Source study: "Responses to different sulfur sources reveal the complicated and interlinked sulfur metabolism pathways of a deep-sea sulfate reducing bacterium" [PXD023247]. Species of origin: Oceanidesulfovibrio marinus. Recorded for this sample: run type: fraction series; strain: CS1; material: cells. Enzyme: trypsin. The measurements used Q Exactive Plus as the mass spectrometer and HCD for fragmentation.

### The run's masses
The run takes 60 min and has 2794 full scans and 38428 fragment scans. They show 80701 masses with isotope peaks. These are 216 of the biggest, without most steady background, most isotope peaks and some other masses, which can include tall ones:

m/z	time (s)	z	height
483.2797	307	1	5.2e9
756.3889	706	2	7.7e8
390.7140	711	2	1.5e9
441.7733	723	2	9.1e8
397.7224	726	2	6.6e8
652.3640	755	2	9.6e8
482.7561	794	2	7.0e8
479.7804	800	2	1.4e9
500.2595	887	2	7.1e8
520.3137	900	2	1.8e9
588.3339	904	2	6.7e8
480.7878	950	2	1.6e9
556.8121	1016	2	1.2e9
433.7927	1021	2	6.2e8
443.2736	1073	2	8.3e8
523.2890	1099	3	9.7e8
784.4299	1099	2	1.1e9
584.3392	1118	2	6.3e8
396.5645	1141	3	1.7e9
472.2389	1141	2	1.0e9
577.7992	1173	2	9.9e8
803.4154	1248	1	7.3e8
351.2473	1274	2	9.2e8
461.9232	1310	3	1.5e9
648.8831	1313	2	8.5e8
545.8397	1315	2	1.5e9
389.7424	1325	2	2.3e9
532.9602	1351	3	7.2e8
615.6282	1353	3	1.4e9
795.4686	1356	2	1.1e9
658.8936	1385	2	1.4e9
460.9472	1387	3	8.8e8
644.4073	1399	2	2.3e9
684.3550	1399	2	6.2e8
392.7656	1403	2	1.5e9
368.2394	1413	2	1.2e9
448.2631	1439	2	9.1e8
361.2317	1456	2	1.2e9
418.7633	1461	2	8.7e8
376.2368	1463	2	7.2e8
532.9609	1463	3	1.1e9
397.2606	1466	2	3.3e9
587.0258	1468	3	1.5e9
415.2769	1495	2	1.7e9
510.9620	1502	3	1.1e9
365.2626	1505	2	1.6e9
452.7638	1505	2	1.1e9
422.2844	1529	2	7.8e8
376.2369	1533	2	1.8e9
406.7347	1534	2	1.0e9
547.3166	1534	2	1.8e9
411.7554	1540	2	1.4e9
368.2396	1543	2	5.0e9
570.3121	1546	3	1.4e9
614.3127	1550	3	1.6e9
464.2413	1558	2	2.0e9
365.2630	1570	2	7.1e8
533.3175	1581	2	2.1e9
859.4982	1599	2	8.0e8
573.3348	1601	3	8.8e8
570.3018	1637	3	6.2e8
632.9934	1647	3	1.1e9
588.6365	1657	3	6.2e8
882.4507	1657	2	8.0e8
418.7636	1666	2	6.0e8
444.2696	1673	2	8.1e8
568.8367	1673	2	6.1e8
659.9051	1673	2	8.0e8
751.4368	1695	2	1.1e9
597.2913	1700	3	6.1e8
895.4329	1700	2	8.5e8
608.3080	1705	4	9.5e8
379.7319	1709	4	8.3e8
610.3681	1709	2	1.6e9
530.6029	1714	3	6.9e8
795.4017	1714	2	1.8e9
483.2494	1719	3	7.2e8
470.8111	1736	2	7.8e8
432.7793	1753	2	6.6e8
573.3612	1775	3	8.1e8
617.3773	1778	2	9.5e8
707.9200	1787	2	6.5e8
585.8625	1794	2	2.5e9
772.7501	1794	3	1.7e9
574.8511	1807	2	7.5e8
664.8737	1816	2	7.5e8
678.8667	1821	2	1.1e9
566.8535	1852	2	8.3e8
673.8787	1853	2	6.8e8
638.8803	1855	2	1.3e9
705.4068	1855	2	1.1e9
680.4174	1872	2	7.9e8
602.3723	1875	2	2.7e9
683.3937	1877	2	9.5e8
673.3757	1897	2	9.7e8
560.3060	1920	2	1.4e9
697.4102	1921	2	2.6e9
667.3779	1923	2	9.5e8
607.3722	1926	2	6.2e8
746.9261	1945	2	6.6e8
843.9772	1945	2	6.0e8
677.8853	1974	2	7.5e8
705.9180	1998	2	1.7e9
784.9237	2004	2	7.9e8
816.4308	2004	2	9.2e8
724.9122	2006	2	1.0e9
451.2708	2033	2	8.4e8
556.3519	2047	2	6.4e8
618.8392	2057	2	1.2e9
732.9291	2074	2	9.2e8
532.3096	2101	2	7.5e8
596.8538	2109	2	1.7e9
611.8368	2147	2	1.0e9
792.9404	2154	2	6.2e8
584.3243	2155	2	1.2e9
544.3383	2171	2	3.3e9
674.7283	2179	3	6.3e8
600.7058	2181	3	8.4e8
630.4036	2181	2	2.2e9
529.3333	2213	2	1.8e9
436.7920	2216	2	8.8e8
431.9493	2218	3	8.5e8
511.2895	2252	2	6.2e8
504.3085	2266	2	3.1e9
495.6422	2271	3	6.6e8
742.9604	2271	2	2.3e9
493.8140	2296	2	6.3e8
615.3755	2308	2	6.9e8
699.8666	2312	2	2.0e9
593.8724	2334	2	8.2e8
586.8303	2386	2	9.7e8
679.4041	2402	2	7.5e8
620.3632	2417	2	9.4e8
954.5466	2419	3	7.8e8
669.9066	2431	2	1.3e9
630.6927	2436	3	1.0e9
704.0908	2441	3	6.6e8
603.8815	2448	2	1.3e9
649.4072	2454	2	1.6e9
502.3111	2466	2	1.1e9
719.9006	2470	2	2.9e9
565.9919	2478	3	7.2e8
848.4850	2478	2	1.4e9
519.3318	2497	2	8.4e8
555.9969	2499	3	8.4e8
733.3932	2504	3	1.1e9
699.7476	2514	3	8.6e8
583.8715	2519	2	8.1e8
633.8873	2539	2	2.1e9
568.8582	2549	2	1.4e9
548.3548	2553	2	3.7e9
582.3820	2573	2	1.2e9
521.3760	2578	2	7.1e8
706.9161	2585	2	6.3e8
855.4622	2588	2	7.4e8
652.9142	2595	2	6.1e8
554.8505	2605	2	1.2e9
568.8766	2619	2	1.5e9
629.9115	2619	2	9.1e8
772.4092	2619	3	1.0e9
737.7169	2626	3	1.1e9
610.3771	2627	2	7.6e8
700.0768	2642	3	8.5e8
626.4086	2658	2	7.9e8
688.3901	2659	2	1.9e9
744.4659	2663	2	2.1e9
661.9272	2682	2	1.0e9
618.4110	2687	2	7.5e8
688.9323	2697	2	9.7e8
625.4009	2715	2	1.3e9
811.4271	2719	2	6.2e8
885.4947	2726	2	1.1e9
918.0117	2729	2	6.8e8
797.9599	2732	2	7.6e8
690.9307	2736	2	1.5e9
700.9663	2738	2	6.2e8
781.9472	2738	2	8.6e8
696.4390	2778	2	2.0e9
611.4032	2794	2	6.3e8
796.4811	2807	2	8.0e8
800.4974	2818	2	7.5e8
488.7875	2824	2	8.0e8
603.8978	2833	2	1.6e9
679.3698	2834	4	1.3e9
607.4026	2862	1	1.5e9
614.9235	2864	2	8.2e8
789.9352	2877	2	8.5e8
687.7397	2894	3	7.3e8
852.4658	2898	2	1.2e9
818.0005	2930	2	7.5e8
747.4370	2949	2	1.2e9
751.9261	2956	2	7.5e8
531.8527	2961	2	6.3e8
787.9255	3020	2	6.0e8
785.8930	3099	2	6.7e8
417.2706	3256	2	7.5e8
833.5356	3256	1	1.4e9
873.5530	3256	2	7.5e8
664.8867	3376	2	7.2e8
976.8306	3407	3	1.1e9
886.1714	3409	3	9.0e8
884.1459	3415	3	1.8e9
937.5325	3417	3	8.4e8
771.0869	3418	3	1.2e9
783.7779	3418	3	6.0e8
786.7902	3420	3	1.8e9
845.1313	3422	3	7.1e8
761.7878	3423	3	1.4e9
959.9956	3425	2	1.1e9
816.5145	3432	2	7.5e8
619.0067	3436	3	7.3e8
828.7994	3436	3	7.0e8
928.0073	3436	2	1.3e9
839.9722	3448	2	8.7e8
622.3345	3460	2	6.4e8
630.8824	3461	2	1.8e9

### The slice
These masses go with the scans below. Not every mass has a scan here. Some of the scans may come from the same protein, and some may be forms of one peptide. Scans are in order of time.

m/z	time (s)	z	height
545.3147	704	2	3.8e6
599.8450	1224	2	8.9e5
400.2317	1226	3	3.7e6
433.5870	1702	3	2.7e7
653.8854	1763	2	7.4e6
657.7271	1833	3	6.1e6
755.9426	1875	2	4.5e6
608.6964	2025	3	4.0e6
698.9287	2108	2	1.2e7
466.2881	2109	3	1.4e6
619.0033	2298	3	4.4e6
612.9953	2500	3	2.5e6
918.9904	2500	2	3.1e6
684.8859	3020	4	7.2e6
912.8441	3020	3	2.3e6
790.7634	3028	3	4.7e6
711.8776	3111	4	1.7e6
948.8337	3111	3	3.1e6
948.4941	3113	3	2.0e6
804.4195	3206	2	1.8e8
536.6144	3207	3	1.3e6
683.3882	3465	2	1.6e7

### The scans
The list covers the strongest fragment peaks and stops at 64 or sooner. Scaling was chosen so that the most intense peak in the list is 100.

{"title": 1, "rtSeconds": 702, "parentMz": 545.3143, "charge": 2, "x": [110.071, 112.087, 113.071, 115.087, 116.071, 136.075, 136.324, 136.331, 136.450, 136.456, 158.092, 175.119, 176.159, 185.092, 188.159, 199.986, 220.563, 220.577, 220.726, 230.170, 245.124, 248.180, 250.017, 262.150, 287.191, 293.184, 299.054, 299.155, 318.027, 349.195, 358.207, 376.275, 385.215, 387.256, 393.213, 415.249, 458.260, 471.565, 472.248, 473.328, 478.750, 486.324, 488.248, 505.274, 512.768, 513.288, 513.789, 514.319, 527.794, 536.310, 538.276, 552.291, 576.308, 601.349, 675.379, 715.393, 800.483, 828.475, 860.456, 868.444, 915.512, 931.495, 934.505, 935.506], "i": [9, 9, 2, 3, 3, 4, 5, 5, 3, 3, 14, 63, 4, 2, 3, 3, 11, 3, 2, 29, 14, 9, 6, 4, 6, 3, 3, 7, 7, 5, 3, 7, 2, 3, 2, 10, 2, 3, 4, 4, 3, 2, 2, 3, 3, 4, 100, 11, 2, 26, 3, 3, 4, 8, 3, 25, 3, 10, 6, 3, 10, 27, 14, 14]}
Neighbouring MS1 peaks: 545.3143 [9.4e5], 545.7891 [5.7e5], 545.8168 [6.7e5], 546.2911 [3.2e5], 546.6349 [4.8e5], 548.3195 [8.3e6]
Identified fragments: 175.119 is y1, 262.150 is y2, 576.308 is y5, 675.379 is y6, 287.191 is b1, 415.249 is b2, 514.319 is b3, 601.349 is b4, 715.393 is b5, 828.475 is b6, 915.512 is b7, 158.092 is y1-NH3, 245.124 is y2-NH3, 358.207 is y3-NH3, 472.248 is y4-NH3, 393.213 is y7-H2O++, 387.256 is a2, 486.324 is a3, 800.483 is a6, 536.310 is prec-H2O++, 112.087 is imm(R-NH3), 230.170 is whole tag
Sequence: (+229.16)-GQVSNLSR
Reliability: almost certain

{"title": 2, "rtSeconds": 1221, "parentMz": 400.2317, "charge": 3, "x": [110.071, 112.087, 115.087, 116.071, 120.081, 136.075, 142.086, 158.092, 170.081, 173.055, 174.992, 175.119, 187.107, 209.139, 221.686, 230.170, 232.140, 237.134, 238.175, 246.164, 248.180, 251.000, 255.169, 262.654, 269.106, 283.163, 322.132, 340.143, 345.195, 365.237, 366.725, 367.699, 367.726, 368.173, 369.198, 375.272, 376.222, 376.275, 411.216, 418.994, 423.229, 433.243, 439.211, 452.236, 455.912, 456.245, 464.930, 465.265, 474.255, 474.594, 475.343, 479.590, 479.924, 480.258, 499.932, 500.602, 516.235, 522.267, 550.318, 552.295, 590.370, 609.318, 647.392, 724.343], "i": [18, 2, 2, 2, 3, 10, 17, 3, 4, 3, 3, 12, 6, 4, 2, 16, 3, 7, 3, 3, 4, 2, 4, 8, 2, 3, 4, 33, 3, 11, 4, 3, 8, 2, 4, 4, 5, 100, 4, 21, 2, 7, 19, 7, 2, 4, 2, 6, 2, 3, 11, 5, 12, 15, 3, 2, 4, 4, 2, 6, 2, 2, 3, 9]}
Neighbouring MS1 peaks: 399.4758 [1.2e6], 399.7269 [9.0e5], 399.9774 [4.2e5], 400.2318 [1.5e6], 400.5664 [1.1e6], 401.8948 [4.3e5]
Identified fragments: 376.275 is y1, 475.343 is y2, 238.175 is y2++, 590.370 is y3, 647.392 is y4, 340.143 is b3, 439.211 is b4, 552.295 is b5, 609.318 is b6, 724.343 is b7, 322.132 is b3-H2O, 411.216 is a4, 173.055 is internal GD, 209.139 is internal HV-CO, 237.134 is internal HV, 269.106 is internal MH, 368.173 is internal MHV, 110.071 is imm(H), 230.170 is whole tag
Sequence: AMHVIGDVK(+229.16)
Reliability: almost certain

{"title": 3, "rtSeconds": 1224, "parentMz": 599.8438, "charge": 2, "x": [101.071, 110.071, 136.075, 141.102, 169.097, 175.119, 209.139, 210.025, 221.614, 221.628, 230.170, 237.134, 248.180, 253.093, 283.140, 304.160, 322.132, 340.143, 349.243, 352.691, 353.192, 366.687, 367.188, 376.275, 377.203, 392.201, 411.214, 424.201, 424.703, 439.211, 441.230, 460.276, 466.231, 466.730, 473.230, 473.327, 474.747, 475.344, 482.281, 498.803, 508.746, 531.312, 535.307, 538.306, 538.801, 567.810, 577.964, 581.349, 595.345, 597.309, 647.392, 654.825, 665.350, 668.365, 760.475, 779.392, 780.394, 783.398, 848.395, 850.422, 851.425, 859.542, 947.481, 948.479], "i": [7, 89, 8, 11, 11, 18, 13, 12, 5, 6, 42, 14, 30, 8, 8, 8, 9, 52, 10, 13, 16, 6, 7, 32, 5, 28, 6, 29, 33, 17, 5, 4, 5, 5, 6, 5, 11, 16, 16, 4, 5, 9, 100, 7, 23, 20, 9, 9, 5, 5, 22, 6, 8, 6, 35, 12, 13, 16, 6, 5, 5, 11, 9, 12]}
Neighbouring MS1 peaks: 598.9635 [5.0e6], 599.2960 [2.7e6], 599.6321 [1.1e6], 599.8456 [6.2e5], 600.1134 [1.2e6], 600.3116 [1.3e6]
The same neutral mass as scan 2, in a different charge state and at about the same time. The peaks in common include scan 2's b3, b4, y1, y2 and y4.
Identified fragments: 376.275 is y1, 475.344 is y2, 647.392 is y4, 760.475 is y5, 859.542 is y6, 498.803 is y7++, 340.143 is b3, 439.211 is b4, 322.132 is b3-H2O, 411.214 is a4, 110.071 is imm(H), 230.170 is whole tag
Sequence: AMHVIGDVK(+229.16)
Reliability: almost certain

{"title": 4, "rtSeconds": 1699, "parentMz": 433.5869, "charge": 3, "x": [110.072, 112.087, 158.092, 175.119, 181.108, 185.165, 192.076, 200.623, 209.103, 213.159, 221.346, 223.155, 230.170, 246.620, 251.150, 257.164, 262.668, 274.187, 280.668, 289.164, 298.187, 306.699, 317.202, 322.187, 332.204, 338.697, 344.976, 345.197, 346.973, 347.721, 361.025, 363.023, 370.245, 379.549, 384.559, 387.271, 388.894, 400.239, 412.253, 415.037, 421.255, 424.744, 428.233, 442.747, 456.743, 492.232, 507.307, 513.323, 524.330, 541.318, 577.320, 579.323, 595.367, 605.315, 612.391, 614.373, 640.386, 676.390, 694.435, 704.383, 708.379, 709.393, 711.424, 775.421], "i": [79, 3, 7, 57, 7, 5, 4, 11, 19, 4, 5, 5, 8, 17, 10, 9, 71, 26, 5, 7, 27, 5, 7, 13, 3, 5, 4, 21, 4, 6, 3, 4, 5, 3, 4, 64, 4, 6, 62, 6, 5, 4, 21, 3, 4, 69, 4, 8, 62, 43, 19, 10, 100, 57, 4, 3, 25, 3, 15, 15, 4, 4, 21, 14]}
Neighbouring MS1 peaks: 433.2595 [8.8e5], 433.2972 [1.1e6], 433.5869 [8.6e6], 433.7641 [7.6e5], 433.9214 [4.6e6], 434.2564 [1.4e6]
Identified fragments: 175.119 is y1, 274.187 is y2, 387.271 is y3, 524.330 is y4, 262.668 is y4++, 595.367 is y5, 298.187 is y5++, 694.435 is y6, 347.721 is y6++, 345.197 is b1, 492.232 is b2, 605.315 is b3, 704.383 is b4, 775.421 is b5, 456.743 is b6++, 158.092 is y1-NH3, 370.245 is y3-NH3, 507.307 is y4-NH3, 428.233 is b2-CH4SO, 541.318 is b3-CH4SO, 640.386 is b4-CH4SO, 711.424 is b5-CH4SO, 317.202 is a1, 577.320 is a3, 676.390 is a4, 412.253 is prec-CH4SO+++, 181.108 is internal AH-CO, 185.165 is internal LV-CO, 209.103 is internal AH, 213.159 is internal LV, 223.155 is internal HL-CO, 251.150 is internal HL, 322.187 is internal AHL, 421.255 is internal LVAH, 110.072 is imm(H), 112.087 is imm(R-NH3), 230.170 is whole tag
Sequence: (+229.16)-DM(+15.99)LVAHLVR
Reliability: almost certain

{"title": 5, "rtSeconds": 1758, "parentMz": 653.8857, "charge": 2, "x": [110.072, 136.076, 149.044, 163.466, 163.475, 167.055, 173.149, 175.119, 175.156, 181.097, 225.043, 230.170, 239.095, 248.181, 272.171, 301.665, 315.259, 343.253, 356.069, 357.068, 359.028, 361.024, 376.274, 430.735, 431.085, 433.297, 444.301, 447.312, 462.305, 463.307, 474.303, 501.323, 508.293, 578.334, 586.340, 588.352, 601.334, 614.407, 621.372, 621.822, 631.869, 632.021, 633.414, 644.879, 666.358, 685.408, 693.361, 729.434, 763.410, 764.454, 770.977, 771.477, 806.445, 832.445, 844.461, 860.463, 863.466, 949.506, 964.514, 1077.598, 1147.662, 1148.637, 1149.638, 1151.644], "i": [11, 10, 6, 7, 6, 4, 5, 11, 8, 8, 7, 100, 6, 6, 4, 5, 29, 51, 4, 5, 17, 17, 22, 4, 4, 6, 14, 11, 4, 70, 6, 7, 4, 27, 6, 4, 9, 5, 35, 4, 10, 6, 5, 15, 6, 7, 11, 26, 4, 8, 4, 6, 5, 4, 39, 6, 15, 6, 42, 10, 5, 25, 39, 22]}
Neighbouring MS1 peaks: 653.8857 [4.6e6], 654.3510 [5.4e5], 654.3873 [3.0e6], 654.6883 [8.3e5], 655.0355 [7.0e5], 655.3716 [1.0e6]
Identified fragments: 376.274 is y1, 463.307 is y2, 578.334 is y3, 693.361 is y4, 806.445 is y5, 863.466 is y6, 964.514 is y7, 343.253 is b1, 444.301 is b2, 501.323 is b3, 614.407 is b4, 729.434 is b5, 844.461 is b6, 315.259 is a1, 644.879 is prec-H2O++, 230.170 is whole tag
Sequence: (+229.16)-ITGLDDSK(+229.16)
Reliability: almost certain

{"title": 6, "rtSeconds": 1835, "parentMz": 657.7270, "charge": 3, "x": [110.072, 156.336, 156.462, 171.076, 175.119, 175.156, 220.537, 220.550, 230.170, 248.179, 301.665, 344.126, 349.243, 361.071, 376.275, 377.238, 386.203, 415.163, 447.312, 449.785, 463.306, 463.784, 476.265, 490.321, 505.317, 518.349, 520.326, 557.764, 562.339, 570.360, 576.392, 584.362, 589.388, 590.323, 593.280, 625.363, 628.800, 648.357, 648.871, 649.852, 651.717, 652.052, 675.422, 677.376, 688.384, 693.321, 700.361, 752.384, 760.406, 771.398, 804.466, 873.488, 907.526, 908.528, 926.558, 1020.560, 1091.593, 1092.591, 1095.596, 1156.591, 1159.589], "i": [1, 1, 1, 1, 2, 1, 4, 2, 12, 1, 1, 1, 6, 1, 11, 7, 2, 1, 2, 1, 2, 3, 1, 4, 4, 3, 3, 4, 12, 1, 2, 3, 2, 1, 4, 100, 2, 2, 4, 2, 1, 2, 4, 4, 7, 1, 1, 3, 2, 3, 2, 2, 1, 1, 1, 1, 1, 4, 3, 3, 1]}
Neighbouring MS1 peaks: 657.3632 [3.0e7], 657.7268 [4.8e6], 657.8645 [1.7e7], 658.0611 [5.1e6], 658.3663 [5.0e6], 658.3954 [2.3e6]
Identified fragments: 376.275 is y1, 505.317 is y2, 675.422 is y4, 804.466 is y5, 926.558 is b6, 463.784 is b6++, 520.326 is b7++, 648.871 is b9++, 651.717 is prec-H2O+++, 652.052 is prec-NH3+++, 230.170 is whole tag
Sequence: (+229.16)-LRQEAVIQEGIEK(+229.16)
Reliability: almost certain
Apparently also in the isolation window: (+229.16)-EHGFAPMDAAEAAAK(+229.16) [z=3] - 447.312 is y2, 518.349 is y3, 589.388 is y4, 700.361 is b4, 771.398 is b5

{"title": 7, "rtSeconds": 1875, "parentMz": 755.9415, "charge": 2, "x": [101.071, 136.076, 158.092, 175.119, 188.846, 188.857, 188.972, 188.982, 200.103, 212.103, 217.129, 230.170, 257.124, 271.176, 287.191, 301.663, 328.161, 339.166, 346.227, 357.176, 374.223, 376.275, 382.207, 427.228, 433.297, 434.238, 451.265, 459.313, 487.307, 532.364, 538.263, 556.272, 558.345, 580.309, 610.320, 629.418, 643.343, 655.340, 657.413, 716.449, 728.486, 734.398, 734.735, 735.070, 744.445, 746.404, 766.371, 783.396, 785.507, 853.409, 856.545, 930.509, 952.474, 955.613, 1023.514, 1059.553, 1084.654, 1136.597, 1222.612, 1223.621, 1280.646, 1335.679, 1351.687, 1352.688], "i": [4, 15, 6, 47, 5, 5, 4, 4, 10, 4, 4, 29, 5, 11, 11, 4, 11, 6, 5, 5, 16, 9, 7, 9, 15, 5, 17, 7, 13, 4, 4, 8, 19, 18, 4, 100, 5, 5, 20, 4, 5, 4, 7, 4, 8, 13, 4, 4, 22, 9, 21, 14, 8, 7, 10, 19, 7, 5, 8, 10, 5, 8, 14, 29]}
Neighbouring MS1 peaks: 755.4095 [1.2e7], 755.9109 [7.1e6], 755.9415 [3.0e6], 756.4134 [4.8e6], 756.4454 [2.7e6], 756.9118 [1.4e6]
Identified fragments: 376.275 is y1, 433.297 is y2, 532.364 is y3, 629.418 is y4, 728.486 is y5, 785.507 is y6, 856.545 is y7, 955.613 is y8, 1084.654 is y9, 200.103 is b3, 328.161 is b4, 427.228 is b5, 556.272 is b6, 655.340 is b7, 783.396 is b9, 538.263 is b6-H2O, 766.371 is b9-NH3, 101.071 is a2, 257.124 is internal GAQ, 339.166 is internal QVE-H2O, 357.176 is internal QVE, 230.170 is whole tag
Sequence: AGAQVEVAGVPVGK(+229.16)
Reliability: almost certain

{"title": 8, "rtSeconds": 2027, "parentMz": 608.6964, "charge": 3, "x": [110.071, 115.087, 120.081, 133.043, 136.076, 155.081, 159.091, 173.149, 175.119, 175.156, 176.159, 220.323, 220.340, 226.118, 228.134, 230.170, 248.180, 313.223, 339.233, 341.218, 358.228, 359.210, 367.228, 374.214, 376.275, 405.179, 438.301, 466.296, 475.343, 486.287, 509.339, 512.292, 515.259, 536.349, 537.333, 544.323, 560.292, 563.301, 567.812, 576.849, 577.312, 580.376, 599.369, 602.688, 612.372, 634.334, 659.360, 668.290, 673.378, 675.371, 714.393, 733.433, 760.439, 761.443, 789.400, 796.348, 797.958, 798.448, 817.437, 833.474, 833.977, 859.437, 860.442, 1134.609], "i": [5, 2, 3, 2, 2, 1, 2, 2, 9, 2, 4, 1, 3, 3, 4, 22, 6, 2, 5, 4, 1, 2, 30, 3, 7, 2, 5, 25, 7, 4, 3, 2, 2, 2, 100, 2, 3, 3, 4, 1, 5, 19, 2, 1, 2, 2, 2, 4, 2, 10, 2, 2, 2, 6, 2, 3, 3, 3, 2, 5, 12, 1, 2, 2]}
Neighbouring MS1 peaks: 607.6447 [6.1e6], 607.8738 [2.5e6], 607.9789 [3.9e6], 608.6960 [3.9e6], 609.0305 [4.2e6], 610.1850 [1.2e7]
Identified fragments: 376.275 is y1, 475.343 is y2, 612.372 is y6++, 733.433 is y8++, 359.210 is b1, 544.323 is b5++, 675.371 is b7++, 602.688 is prec-H2O+++, 120.081 is imm(F), 230.170 is whole tag
Sequence: (+229.16)-EIEK(+229.16)EFDVK(+229.16)
Reliability: highly likely
Apparently also in the isolation window: (+229.16)-QQLDTM(+15.99)ADLWAQR [z=3] - 175.119 is y1, 374.214 is y3, 486.287 is b2, 560.292 is y4, 599.369 is b3, 673.378 is y5, 714.393 is b4, 859.437 is y7

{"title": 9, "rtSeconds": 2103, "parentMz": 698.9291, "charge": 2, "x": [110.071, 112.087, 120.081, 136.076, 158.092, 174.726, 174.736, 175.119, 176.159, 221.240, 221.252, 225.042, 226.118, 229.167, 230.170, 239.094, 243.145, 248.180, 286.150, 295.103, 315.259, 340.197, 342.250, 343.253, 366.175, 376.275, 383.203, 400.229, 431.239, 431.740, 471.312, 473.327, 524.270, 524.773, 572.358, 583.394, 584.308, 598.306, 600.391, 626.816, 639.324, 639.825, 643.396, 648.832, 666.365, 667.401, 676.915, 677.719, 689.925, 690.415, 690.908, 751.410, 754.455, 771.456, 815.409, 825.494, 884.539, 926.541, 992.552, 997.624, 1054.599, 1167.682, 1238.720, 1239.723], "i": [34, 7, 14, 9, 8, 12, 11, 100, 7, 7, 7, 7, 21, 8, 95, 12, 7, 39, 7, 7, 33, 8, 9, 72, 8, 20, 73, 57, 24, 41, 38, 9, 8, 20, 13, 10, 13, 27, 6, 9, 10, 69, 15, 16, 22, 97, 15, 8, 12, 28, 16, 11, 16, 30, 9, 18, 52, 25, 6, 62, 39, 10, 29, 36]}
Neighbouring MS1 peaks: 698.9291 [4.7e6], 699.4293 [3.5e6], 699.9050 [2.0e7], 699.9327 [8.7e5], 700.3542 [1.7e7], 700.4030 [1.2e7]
Identified fragments: 175.119 is y1, 400.229 is y3, 754.455 is y7, 825.494 is y8, 926.541 is y9, 1054.599 is y10, 343.253 is b1, 471.312 is b2, 572.358 is b3, 643.396 is b4, 771.456 is b6, 884.539 is b7, 997.624 is b8, 158.092 is y1-NH3, 286.150 is y2-NH3, 383.203 is y3-NH3, 315.259 is a1, 689.925 is prec-H2O++, 690.415 is prec-NH3++, 226.118 is internal PQ, 112.087 is imm(R-NH3), 230.170 is whole tag
Sequence: (+229.16)-LQTAGALIPQR
Reliability: almost certain

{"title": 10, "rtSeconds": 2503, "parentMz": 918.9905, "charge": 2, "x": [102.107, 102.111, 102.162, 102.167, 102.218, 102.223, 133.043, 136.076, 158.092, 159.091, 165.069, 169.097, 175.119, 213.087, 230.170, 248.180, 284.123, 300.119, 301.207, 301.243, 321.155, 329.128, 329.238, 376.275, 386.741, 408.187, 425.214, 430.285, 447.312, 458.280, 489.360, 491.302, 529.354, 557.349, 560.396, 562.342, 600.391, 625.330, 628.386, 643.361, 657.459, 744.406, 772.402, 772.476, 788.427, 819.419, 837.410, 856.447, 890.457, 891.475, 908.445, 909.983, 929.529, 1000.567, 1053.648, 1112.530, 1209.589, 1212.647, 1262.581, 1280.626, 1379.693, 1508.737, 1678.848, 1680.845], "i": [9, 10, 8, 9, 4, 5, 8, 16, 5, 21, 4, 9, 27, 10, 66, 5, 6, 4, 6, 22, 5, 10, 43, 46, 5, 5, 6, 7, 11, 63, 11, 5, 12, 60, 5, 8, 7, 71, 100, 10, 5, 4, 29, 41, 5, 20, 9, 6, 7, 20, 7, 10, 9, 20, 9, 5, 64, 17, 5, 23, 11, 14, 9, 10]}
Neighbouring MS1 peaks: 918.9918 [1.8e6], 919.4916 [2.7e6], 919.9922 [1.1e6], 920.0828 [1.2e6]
Identified fragments: 175.119 is y1, 425.214 is y3, 625.330 is y5, 837.410 is y7, 908.445 is y8, 1112.530 is y10, 1209.589 is y11, 1280.626 is y12, 1379.693 is y13, 1508.737 is y14, 329.238 is b1, 458.280 is b2, 557.349 is b3, 628.386 is b4, 929.529 is b7, 1000.567 is b8, 1212.647 is b10, 158.092 is y1-NH3, 321.155 is y2-NH3, 408.187 is y3-NH3, 301.243 is a1, 430.285 is a2, 529.354 is a3, 600.391 is a4, 909.983 is prec-H2O++, 169.097 is internal AP, 213.087 is internal PD, 284.123 is internal APD, 300.119 is internal PDS, 136.076 is imm(Y), 230.170 is whole tag
Sequence: (+229.16)-VEVAPGFAPDSISYR
Reliability: almost certain

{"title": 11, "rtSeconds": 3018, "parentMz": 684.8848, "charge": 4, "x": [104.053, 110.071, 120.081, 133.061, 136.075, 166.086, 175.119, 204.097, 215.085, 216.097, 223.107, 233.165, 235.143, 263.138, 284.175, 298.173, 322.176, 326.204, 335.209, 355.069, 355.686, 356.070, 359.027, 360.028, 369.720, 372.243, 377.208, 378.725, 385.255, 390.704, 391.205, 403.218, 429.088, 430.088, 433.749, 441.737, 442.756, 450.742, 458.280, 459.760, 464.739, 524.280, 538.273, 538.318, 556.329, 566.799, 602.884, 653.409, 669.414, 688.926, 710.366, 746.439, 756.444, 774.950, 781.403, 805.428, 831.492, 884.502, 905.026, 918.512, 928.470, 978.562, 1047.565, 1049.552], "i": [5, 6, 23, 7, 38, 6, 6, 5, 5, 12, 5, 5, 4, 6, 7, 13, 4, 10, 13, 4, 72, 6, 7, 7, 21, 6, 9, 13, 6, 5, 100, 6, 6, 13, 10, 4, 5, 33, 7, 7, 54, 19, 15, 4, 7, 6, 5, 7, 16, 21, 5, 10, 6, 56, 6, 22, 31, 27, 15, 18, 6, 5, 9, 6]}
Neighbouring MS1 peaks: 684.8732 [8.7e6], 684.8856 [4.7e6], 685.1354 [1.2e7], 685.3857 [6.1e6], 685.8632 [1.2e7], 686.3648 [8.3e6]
Identified fragments: 175.119 is y1, 385.255 is y3, 602.884 is y8++, 653.409 is y9++, 688.926 is y10++, 746.439 is y11++, 774.950 is y12++, 831.492 is y13++, 905.026 is y14++, 978.562 is y15++, 458.280 is b2, 298.173 is b3++, 710.366 is b4, 355.686 is b4++, 781.403 is b5, 391.205 is b5++, 928.470 is b6, 464.739 is b6++, 538.273 is b7++, 110.071 is imm(H), 120.081 is imm(F), 136.075 is imm(Y)
Sequence: (+229.16)-EVHDAFFLGDATSYIVK(+229.16)PLR
Reliability: almost certain

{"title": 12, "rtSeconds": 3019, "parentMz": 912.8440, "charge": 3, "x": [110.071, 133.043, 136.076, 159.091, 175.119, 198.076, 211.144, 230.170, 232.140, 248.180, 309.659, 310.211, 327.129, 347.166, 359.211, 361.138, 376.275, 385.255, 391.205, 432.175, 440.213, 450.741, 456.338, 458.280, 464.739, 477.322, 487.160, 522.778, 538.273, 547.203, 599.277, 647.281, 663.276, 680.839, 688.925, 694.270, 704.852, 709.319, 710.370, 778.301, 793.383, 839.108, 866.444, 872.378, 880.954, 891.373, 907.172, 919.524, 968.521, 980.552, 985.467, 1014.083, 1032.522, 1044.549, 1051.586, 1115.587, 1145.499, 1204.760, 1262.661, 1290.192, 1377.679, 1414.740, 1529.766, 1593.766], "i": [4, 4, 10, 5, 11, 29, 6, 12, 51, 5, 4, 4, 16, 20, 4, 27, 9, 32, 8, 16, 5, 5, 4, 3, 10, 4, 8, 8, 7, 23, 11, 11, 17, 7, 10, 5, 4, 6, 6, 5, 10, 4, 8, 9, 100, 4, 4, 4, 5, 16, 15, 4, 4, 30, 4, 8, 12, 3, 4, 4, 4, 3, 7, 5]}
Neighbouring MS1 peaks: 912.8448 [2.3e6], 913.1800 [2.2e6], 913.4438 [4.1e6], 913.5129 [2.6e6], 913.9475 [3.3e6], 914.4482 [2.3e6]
The same neutral mass as scan 11, at another charge and at about the same time. Recurring here: that scan's b2, b4, b5++, b6++, b7++, y1, y3 and y10++.
Identified fragments: 175.119 is y1, 385.255 is y3, 1204.760 is y8, 688.925 is y10++, 1014.083 is y16++, 359.211 is b1, 458.280 is b2, 710.370 is b4, 391.205 is b5++, 464.739 is b6++, 538.273 is b7++, 680.839 is b10++, 907.172 is prec-NH3+++, 110.071 is imm(H), 136.076 is imm(Y), 230.170 is whole tag
Sequence: (+229.16)-EVHDAFFLGDATSYIVK(+229.16)PLR
Reliability: almost certain

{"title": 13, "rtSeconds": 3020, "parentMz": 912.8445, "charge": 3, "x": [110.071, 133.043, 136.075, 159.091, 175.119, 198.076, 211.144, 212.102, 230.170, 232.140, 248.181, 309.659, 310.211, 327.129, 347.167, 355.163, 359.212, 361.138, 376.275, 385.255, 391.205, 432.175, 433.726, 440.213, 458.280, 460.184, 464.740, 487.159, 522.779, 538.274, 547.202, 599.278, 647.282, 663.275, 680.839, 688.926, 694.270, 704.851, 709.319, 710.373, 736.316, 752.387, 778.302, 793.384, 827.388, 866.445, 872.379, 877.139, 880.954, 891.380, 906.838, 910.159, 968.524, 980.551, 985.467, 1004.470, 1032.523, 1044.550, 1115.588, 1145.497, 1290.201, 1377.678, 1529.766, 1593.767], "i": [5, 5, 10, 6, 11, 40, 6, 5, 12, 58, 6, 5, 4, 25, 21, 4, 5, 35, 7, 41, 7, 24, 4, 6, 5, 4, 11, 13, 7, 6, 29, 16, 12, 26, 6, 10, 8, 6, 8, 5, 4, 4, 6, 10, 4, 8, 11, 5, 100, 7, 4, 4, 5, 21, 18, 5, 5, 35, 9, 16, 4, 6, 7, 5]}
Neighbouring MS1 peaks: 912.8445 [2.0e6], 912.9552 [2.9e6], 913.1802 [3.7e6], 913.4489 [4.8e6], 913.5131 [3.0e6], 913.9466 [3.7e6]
The same precursor as scan 12 and at about the same time. Recurring here: that scan's b4, b5++, b6++, b7++, b10++, y1, y3 and y10++.
Identified fragments: 175.119 is y1, 385.255 is y3, 688.926 is y10++, 359.212 is b1, 458.280 is b2, 710.373 is b4, 391.205 is b5++, 464.740 is b6++, 538.274 is b7++, 680.839 is b10++, 906.838 is prec-H2O+++, 110.071 is imm(H), 136.075 is imm(Y), 230.170 is whole tag
Sequence: (+229.16)-EVHDAFFLGDATSYIVK(+229.16)PLR
Reliability: highly likely

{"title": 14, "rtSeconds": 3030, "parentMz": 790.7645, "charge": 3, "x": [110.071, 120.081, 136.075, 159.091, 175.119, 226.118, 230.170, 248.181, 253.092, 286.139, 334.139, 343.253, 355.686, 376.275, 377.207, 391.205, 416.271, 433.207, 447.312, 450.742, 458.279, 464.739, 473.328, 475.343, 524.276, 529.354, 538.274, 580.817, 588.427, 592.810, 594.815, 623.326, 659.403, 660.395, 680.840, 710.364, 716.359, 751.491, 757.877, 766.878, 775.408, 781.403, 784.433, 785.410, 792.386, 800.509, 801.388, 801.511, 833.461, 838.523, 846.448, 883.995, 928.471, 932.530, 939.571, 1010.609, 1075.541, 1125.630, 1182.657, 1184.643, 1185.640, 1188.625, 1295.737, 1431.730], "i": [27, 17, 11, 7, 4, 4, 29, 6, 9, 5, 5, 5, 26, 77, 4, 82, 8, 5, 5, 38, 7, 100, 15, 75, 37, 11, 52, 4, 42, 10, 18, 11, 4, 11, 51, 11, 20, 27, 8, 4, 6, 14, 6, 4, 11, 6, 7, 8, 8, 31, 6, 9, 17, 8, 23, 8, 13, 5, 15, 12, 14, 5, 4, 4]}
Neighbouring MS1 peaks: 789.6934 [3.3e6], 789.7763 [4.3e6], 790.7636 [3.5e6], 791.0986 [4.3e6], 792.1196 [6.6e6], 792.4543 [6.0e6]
Compared with scan 11, this peptide measures about 366.24 Da lighter. Shared peaks include scan 11's b2, b4, b4++, b5, b5++, b6, b6++ and b7++.
Identified fragments: 376.275 is y1, 475.343 is y2, 588.427 is y3, 751.491 is y4, 838.523 is y5, 939.571 is y6, 1010.609 is y7, 1125.630 is y8, 1182.657 is y9, 1295.737 is y10, 458.279 is b2, 710.364 is b4, 355.686 is b4++, 781.403 is b5, 391.205 is b5++, 928.471 is b6, 464.739 is b6++, 1075.541 is b7, 538.274 is b7++, 1188.625 is b8, 594.815 is b8++, 623.326 is b9++, 680.840 is b10++, 716.359 is b11++, 766.878 is b12++, 757.877 is b12-H2O++, 801.388 is b13-H2O++, 1185.640 is prec++, 253.092 is internal HD, 286.139 is internal LGD, 334.139 is internal DAF, 433.207 is internal FLGD, 110.071 is imm(H), 120.081 is imm(F), 136.075 is imm(Y), 230.170 is whole tag
Sequence: (+229.16)-EVHDAFFLGDATSYIVK(+229.16)
Reliability: almost certain

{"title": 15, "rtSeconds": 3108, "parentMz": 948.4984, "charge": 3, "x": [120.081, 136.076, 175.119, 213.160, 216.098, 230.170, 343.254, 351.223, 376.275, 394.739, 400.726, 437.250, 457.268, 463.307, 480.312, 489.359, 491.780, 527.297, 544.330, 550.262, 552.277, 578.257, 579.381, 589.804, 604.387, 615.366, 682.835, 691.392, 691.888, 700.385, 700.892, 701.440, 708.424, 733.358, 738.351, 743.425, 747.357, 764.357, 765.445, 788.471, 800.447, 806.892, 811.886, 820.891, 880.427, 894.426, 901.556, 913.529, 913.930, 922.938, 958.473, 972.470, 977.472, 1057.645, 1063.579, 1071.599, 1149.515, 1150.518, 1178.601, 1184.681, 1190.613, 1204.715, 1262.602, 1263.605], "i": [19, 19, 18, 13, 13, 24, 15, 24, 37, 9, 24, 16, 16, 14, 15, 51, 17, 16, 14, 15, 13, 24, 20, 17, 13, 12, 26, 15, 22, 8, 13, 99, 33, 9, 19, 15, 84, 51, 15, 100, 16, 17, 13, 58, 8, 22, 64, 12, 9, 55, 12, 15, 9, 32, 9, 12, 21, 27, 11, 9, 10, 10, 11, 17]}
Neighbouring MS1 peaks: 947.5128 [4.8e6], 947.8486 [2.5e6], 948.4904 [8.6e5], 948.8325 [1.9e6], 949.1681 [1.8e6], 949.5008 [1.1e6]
Identified fragments: 376.275 is y1, 489.359 is y2, 604.387 is y3, 701.440 is y4, 351.223 is y4++, 788.471 is y5, 394.739 is y5++, 901.556 is y6, 1057.645 is y8, 1204.715 is y9, 343.254 is b1, 480.312 is b2, 579.381 is b3, 708.424 is b4, 765.445 is b5, 1063.579 is b9, 738.351 is b13-NH3++, 811.886 is b14-NH3++, 913.930 is b16-NH3++, 213.160 is internal VI, 120.081 is imm(F), 230.170 is whole tag
Sequence: (+229.16)-LHVEGPGSGNGEEFFGVISPDLK(+229.16)
Reliability: highly likely

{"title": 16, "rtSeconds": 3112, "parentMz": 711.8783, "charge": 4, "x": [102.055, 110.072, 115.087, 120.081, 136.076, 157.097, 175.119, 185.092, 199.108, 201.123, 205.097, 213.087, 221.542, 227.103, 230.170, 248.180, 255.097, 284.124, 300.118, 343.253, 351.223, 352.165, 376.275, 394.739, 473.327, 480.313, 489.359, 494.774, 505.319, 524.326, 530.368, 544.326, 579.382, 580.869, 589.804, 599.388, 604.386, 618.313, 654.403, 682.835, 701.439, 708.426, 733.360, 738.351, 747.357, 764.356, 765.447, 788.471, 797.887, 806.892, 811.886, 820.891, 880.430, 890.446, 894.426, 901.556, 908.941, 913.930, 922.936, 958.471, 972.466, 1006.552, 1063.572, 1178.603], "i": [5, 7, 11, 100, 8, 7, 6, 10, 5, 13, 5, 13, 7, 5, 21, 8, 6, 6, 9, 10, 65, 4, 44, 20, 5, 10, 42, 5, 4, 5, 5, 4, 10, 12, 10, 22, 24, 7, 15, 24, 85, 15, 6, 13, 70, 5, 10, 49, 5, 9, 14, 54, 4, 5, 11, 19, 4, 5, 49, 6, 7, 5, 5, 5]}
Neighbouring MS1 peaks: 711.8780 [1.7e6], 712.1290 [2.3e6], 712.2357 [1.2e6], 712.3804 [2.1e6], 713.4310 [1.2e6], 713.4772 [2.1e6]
Compared with scan 15, the neutral mass is about 1.01 Da heavier. Recurring here: that scan's y1, y2, y3, y4, y4++, y5, y5++ and y6.
Identified fragments: 376.275 is y1, 489.359 is y2, 604.386 is y3, 701.439 is y4, 351.223 is y4++, 788.471 is y5, 394.739 is y5++, 901.556 is y6, 343.253 is b1, 480.313 is b2, 579.382 is b3, 708.426 is b4, 765.447 is b5, 1006.552 is b8, 1063.572 is b9, 1178.603 is b10, 589.804 is b10++, 618.313 is b11++, 682.835 is b12++, 747.357 is b13++, 820.891 is b14++, 894.426 is b15++, 922.936 is b16++, 972.466 is b17++, 494.774 is b8-H2O++, 738.351 is b13-H2O++, 811.886 is b14-H2O++, 913.930 is b16-H2O++, 157.097 is internal GV, 185.092 is internal SP, 201.123 is internal IS, 205.097 is internal FG, 213.087 is internal PD, 284.124 is internal EGP, 300.118 is internal SPD, 352.165 is internal FFG, 102.055 is imm(E), 110.072 is imm(H), 120.081 is imm(F), 230.170 is whole tag
Sequence: (+229.16)-LHVEGPGSGN(+0.98)GEEFFGVISPDLK(+229.16)
Reliability: almost certain

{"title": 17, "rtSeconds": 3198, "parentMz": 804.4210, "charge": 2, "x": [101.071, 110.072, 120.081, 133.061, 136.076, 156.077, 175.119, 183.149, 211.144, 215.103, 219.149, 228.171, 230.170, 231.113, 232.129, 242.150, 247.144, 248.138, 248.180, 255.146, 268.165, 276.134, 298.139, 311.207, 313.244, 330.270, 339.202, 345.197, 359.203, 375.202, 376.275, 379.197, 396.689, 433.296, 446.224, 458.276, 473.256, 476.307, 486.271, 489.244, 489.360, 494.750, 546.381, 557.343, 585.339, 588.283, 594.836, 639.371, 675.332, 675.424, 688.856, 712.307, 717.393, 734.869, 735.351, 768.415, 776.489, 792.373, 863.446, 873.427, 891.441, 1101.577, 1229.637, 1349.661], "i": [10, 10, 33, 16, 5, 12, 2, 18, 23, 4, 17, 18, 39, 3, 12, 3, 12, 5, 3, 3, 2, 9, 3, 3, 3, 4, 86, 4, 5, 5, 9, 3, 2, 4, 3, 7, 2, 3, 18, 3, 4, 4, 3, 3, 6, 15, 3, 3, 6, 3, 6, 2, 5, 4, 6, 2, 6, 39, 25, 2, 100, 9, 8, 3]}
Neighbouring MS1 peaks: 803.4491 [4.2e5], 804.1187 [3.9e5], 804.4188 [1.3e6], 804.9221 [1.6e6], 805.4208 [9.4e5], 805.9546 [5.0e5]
Identified fragments: 133.061 is y1, 232.129 is y2, 379.197 is y3, 717.393 is y6, 345.197 is b1, 473.256 is b2, 588.283 is b3, 735.351 is b4, 792.373 is b5, 891.441 is b6, 1101.577 is b8, 1229.637 is b9, 215.103 is y2-NH3, 489.244 is y4-H2O, 873.427 is b6-H2O, 863.446 is a6, 339.202 is internal PLQ, 375.202 is internal QFV, 486.271 is internal PLQF, 585.339 is internal PLQFV, 101.071 is imm(Q), 120.081 is imm(F), 230.170 is whole tag
Sequence: (+229.16)-DQDFGVPLQFVN
Reliability: almost certain

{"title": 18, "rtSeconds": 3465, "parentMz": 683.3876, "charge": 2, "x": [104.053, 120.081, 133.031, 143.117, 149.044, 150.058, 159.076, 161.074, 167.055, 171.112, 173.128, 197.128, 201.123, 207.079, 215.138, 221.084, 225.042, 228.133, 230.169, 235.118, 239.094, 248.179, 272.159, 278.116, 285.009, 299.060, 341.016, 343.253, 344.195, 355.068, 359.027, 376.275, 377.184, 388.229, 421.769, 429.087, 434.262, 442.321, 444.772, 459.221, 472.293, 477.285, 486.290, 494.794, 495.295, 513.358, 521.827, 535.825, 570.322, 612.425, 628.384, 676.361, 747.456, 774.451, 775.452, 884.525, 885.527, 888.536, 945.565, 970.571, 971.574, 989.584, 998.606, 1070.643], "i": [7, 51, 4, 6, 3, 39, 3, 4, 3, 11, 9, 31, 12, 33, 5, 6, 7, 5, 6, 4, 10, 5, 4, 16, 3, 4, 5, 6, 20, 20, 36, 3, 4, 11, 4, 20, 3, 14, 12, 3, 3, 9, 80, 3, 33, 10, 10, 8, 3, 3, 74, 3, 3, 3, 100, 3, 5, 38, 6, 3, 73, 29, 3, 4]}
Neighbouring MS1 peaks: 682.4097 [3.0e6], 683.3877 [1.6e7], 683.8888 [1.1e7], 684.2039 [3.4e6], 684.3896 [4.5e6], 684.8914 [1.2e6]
Identified fragments: 150.058 is y1, 207.079 is y2, 278.116 is y3, 377.184 is y4, 343.253 is b1, 442.321 is b2, 513.358 is b3, 628.384 is b4, 775.452 is b5, 888.536 is b6, 989.584 is b7, 971.574 is b7-H2O, 1070.643 is b8-H2O, 747.456 is a5, 143.117 is internal VA-CO, 171.112 is internal VA, 173.128 is internal TV-CO, 197.128 is internal LT-H2O, 201.123 is internal TV, 215.138 is internal LT, 228.133 is internal VAG, 272.159 is internal TVA, 104.053 is imm(M), 120.081 is imm(F), 230.169 is whole tag
Sequence: (+229.16)-LVADFLTVAGM
Reliability: almost certain

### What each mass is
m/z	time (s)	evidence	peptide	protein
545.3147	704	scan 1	(+229.16)-GQVSNLSR	xseA
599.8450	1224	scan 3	AMHVIGDVK(+229.16)	prs
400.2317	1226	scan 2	AMHVIGDVK(+229.16)	prs
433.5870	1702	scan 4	(+229.16)-DM(+15.99)LVAHLVR	Nucleotide-binding protein DQK91_17750 (A0A6P1ZDF2)
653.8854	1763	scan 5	(+229.16)-ITGLDDSK(+229.16)	Response regulator (A0A6P1ZI66)
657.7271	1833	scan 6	(+229.16)-LRQEAVIQEGIEK(+229.16)	Nucleotide-binding protein DQK91_17750 (A0A6P1ZDF2)
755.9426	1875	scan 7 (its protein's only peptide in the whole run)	AGAQVEVAGVPVGK(+229.16)	mlaD (rests on one peptide)
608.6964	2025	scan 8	(+229.16)-EIEK(+229.16)EFDVK(+229.16)	Response regulator (A0A6P1ZI66)
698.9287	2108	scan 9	(+229.16)-LQTAGALIPQR	xseA
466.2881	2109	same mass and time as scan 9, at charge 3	(+229.16)-LQTAGALIPQR	xseA
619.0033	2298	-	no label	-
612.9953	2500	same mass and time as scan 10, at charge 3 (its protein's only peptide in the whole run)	(+229.16)-VEVAPGFAPDSISYR	biotin carboxylase (A0A6P1ZGI6) (rests on one peptide)
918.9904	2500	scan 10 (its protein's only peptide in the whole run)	(+229.16)-VEVAPGFAPDSISYR	biotin carboxylase (A0A6P1ZGI6) (rests on one peptide)
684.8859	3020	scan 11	(+229.16)-EVHDAFFLGDATSYIVK(+229.16)PLR	Response regulator (A0A6P1ZI66)
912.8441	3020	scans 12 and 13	(+229.16)-EVHDAFFLGDATSYIVK(+229.16)PLR	Response regulator (A0A6P1ZI66)
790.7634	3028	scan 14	(+229.16)-EVHDAFFLGDATSYIVK(+229.16)	Response regulator (A0A6P1ZI66)
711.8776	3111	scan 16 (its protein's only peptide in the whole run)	(+229.16)-LHVEGPGSGN(+0.98)GEEFFGVISPDLK(+229.16)	TIGR03067 domain-containing protein (A0ABX6NK84) (rests on one peptide)
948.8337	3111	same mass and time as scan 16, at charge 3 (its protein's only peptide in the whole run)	(+229.16)-LHVEGPGSGN(+0.98)GEEFFGVISPDLK(+229.16)	TIGR03067 domain-containing protein (A0ABX6NK84) (rests on one peptide)
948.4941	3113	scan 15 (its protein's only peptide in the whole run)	(+229.16)-LHVEGPGSGNGEEFFGVISPDLK(+229.16)	TIGR03067 domain-containing protein (A0ABX6NK84) (rests on one peptide)
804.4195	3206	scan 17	(+229.16)-DQDFGVPLQFVN	Nucleotide-binding protein DQK91_17750 (A0A6P1ZDF2)
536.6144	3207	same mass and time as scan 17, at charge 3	(+229.16)-DQDFGVPLQFVN	Nucleotide-binding protein DQK91_17750 (A0A6P1ZDF2)
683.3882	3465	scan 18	(+229.16)-LVADFLTVAGM	prs

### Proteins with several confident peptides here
- Scans 1 and 9: 2 peptides of Exodeoxyribonuclease 7 large subunit (xseA, A0A6P1ZFF6). These scans cover residues 28-35 and 341-351 of its 485 residues.
- Scans 2, 3 and 18: 2 peptides of Ribose-phosphate pyrophosphokinase (prs, A0A6P1ZM53). These scans cover residues 112-122 and 202-210 of its 312 residues.
- Scans 4, 6 and 17: 3 peptides of Nucleotide-binding protein DQK91_17750 (DQK91_17750, A0A6P1ZDF2). These scans cover residues 63-71, 92-104 and 149-160 of its 163 residues.
- Scans 5, 8, 11, 12, 13 and 14: 4 peptides of Response regulator (DQK91_12700, A0A6P1ZI66). These scans cover residues 72-80 and 90-117 of its 136 residues.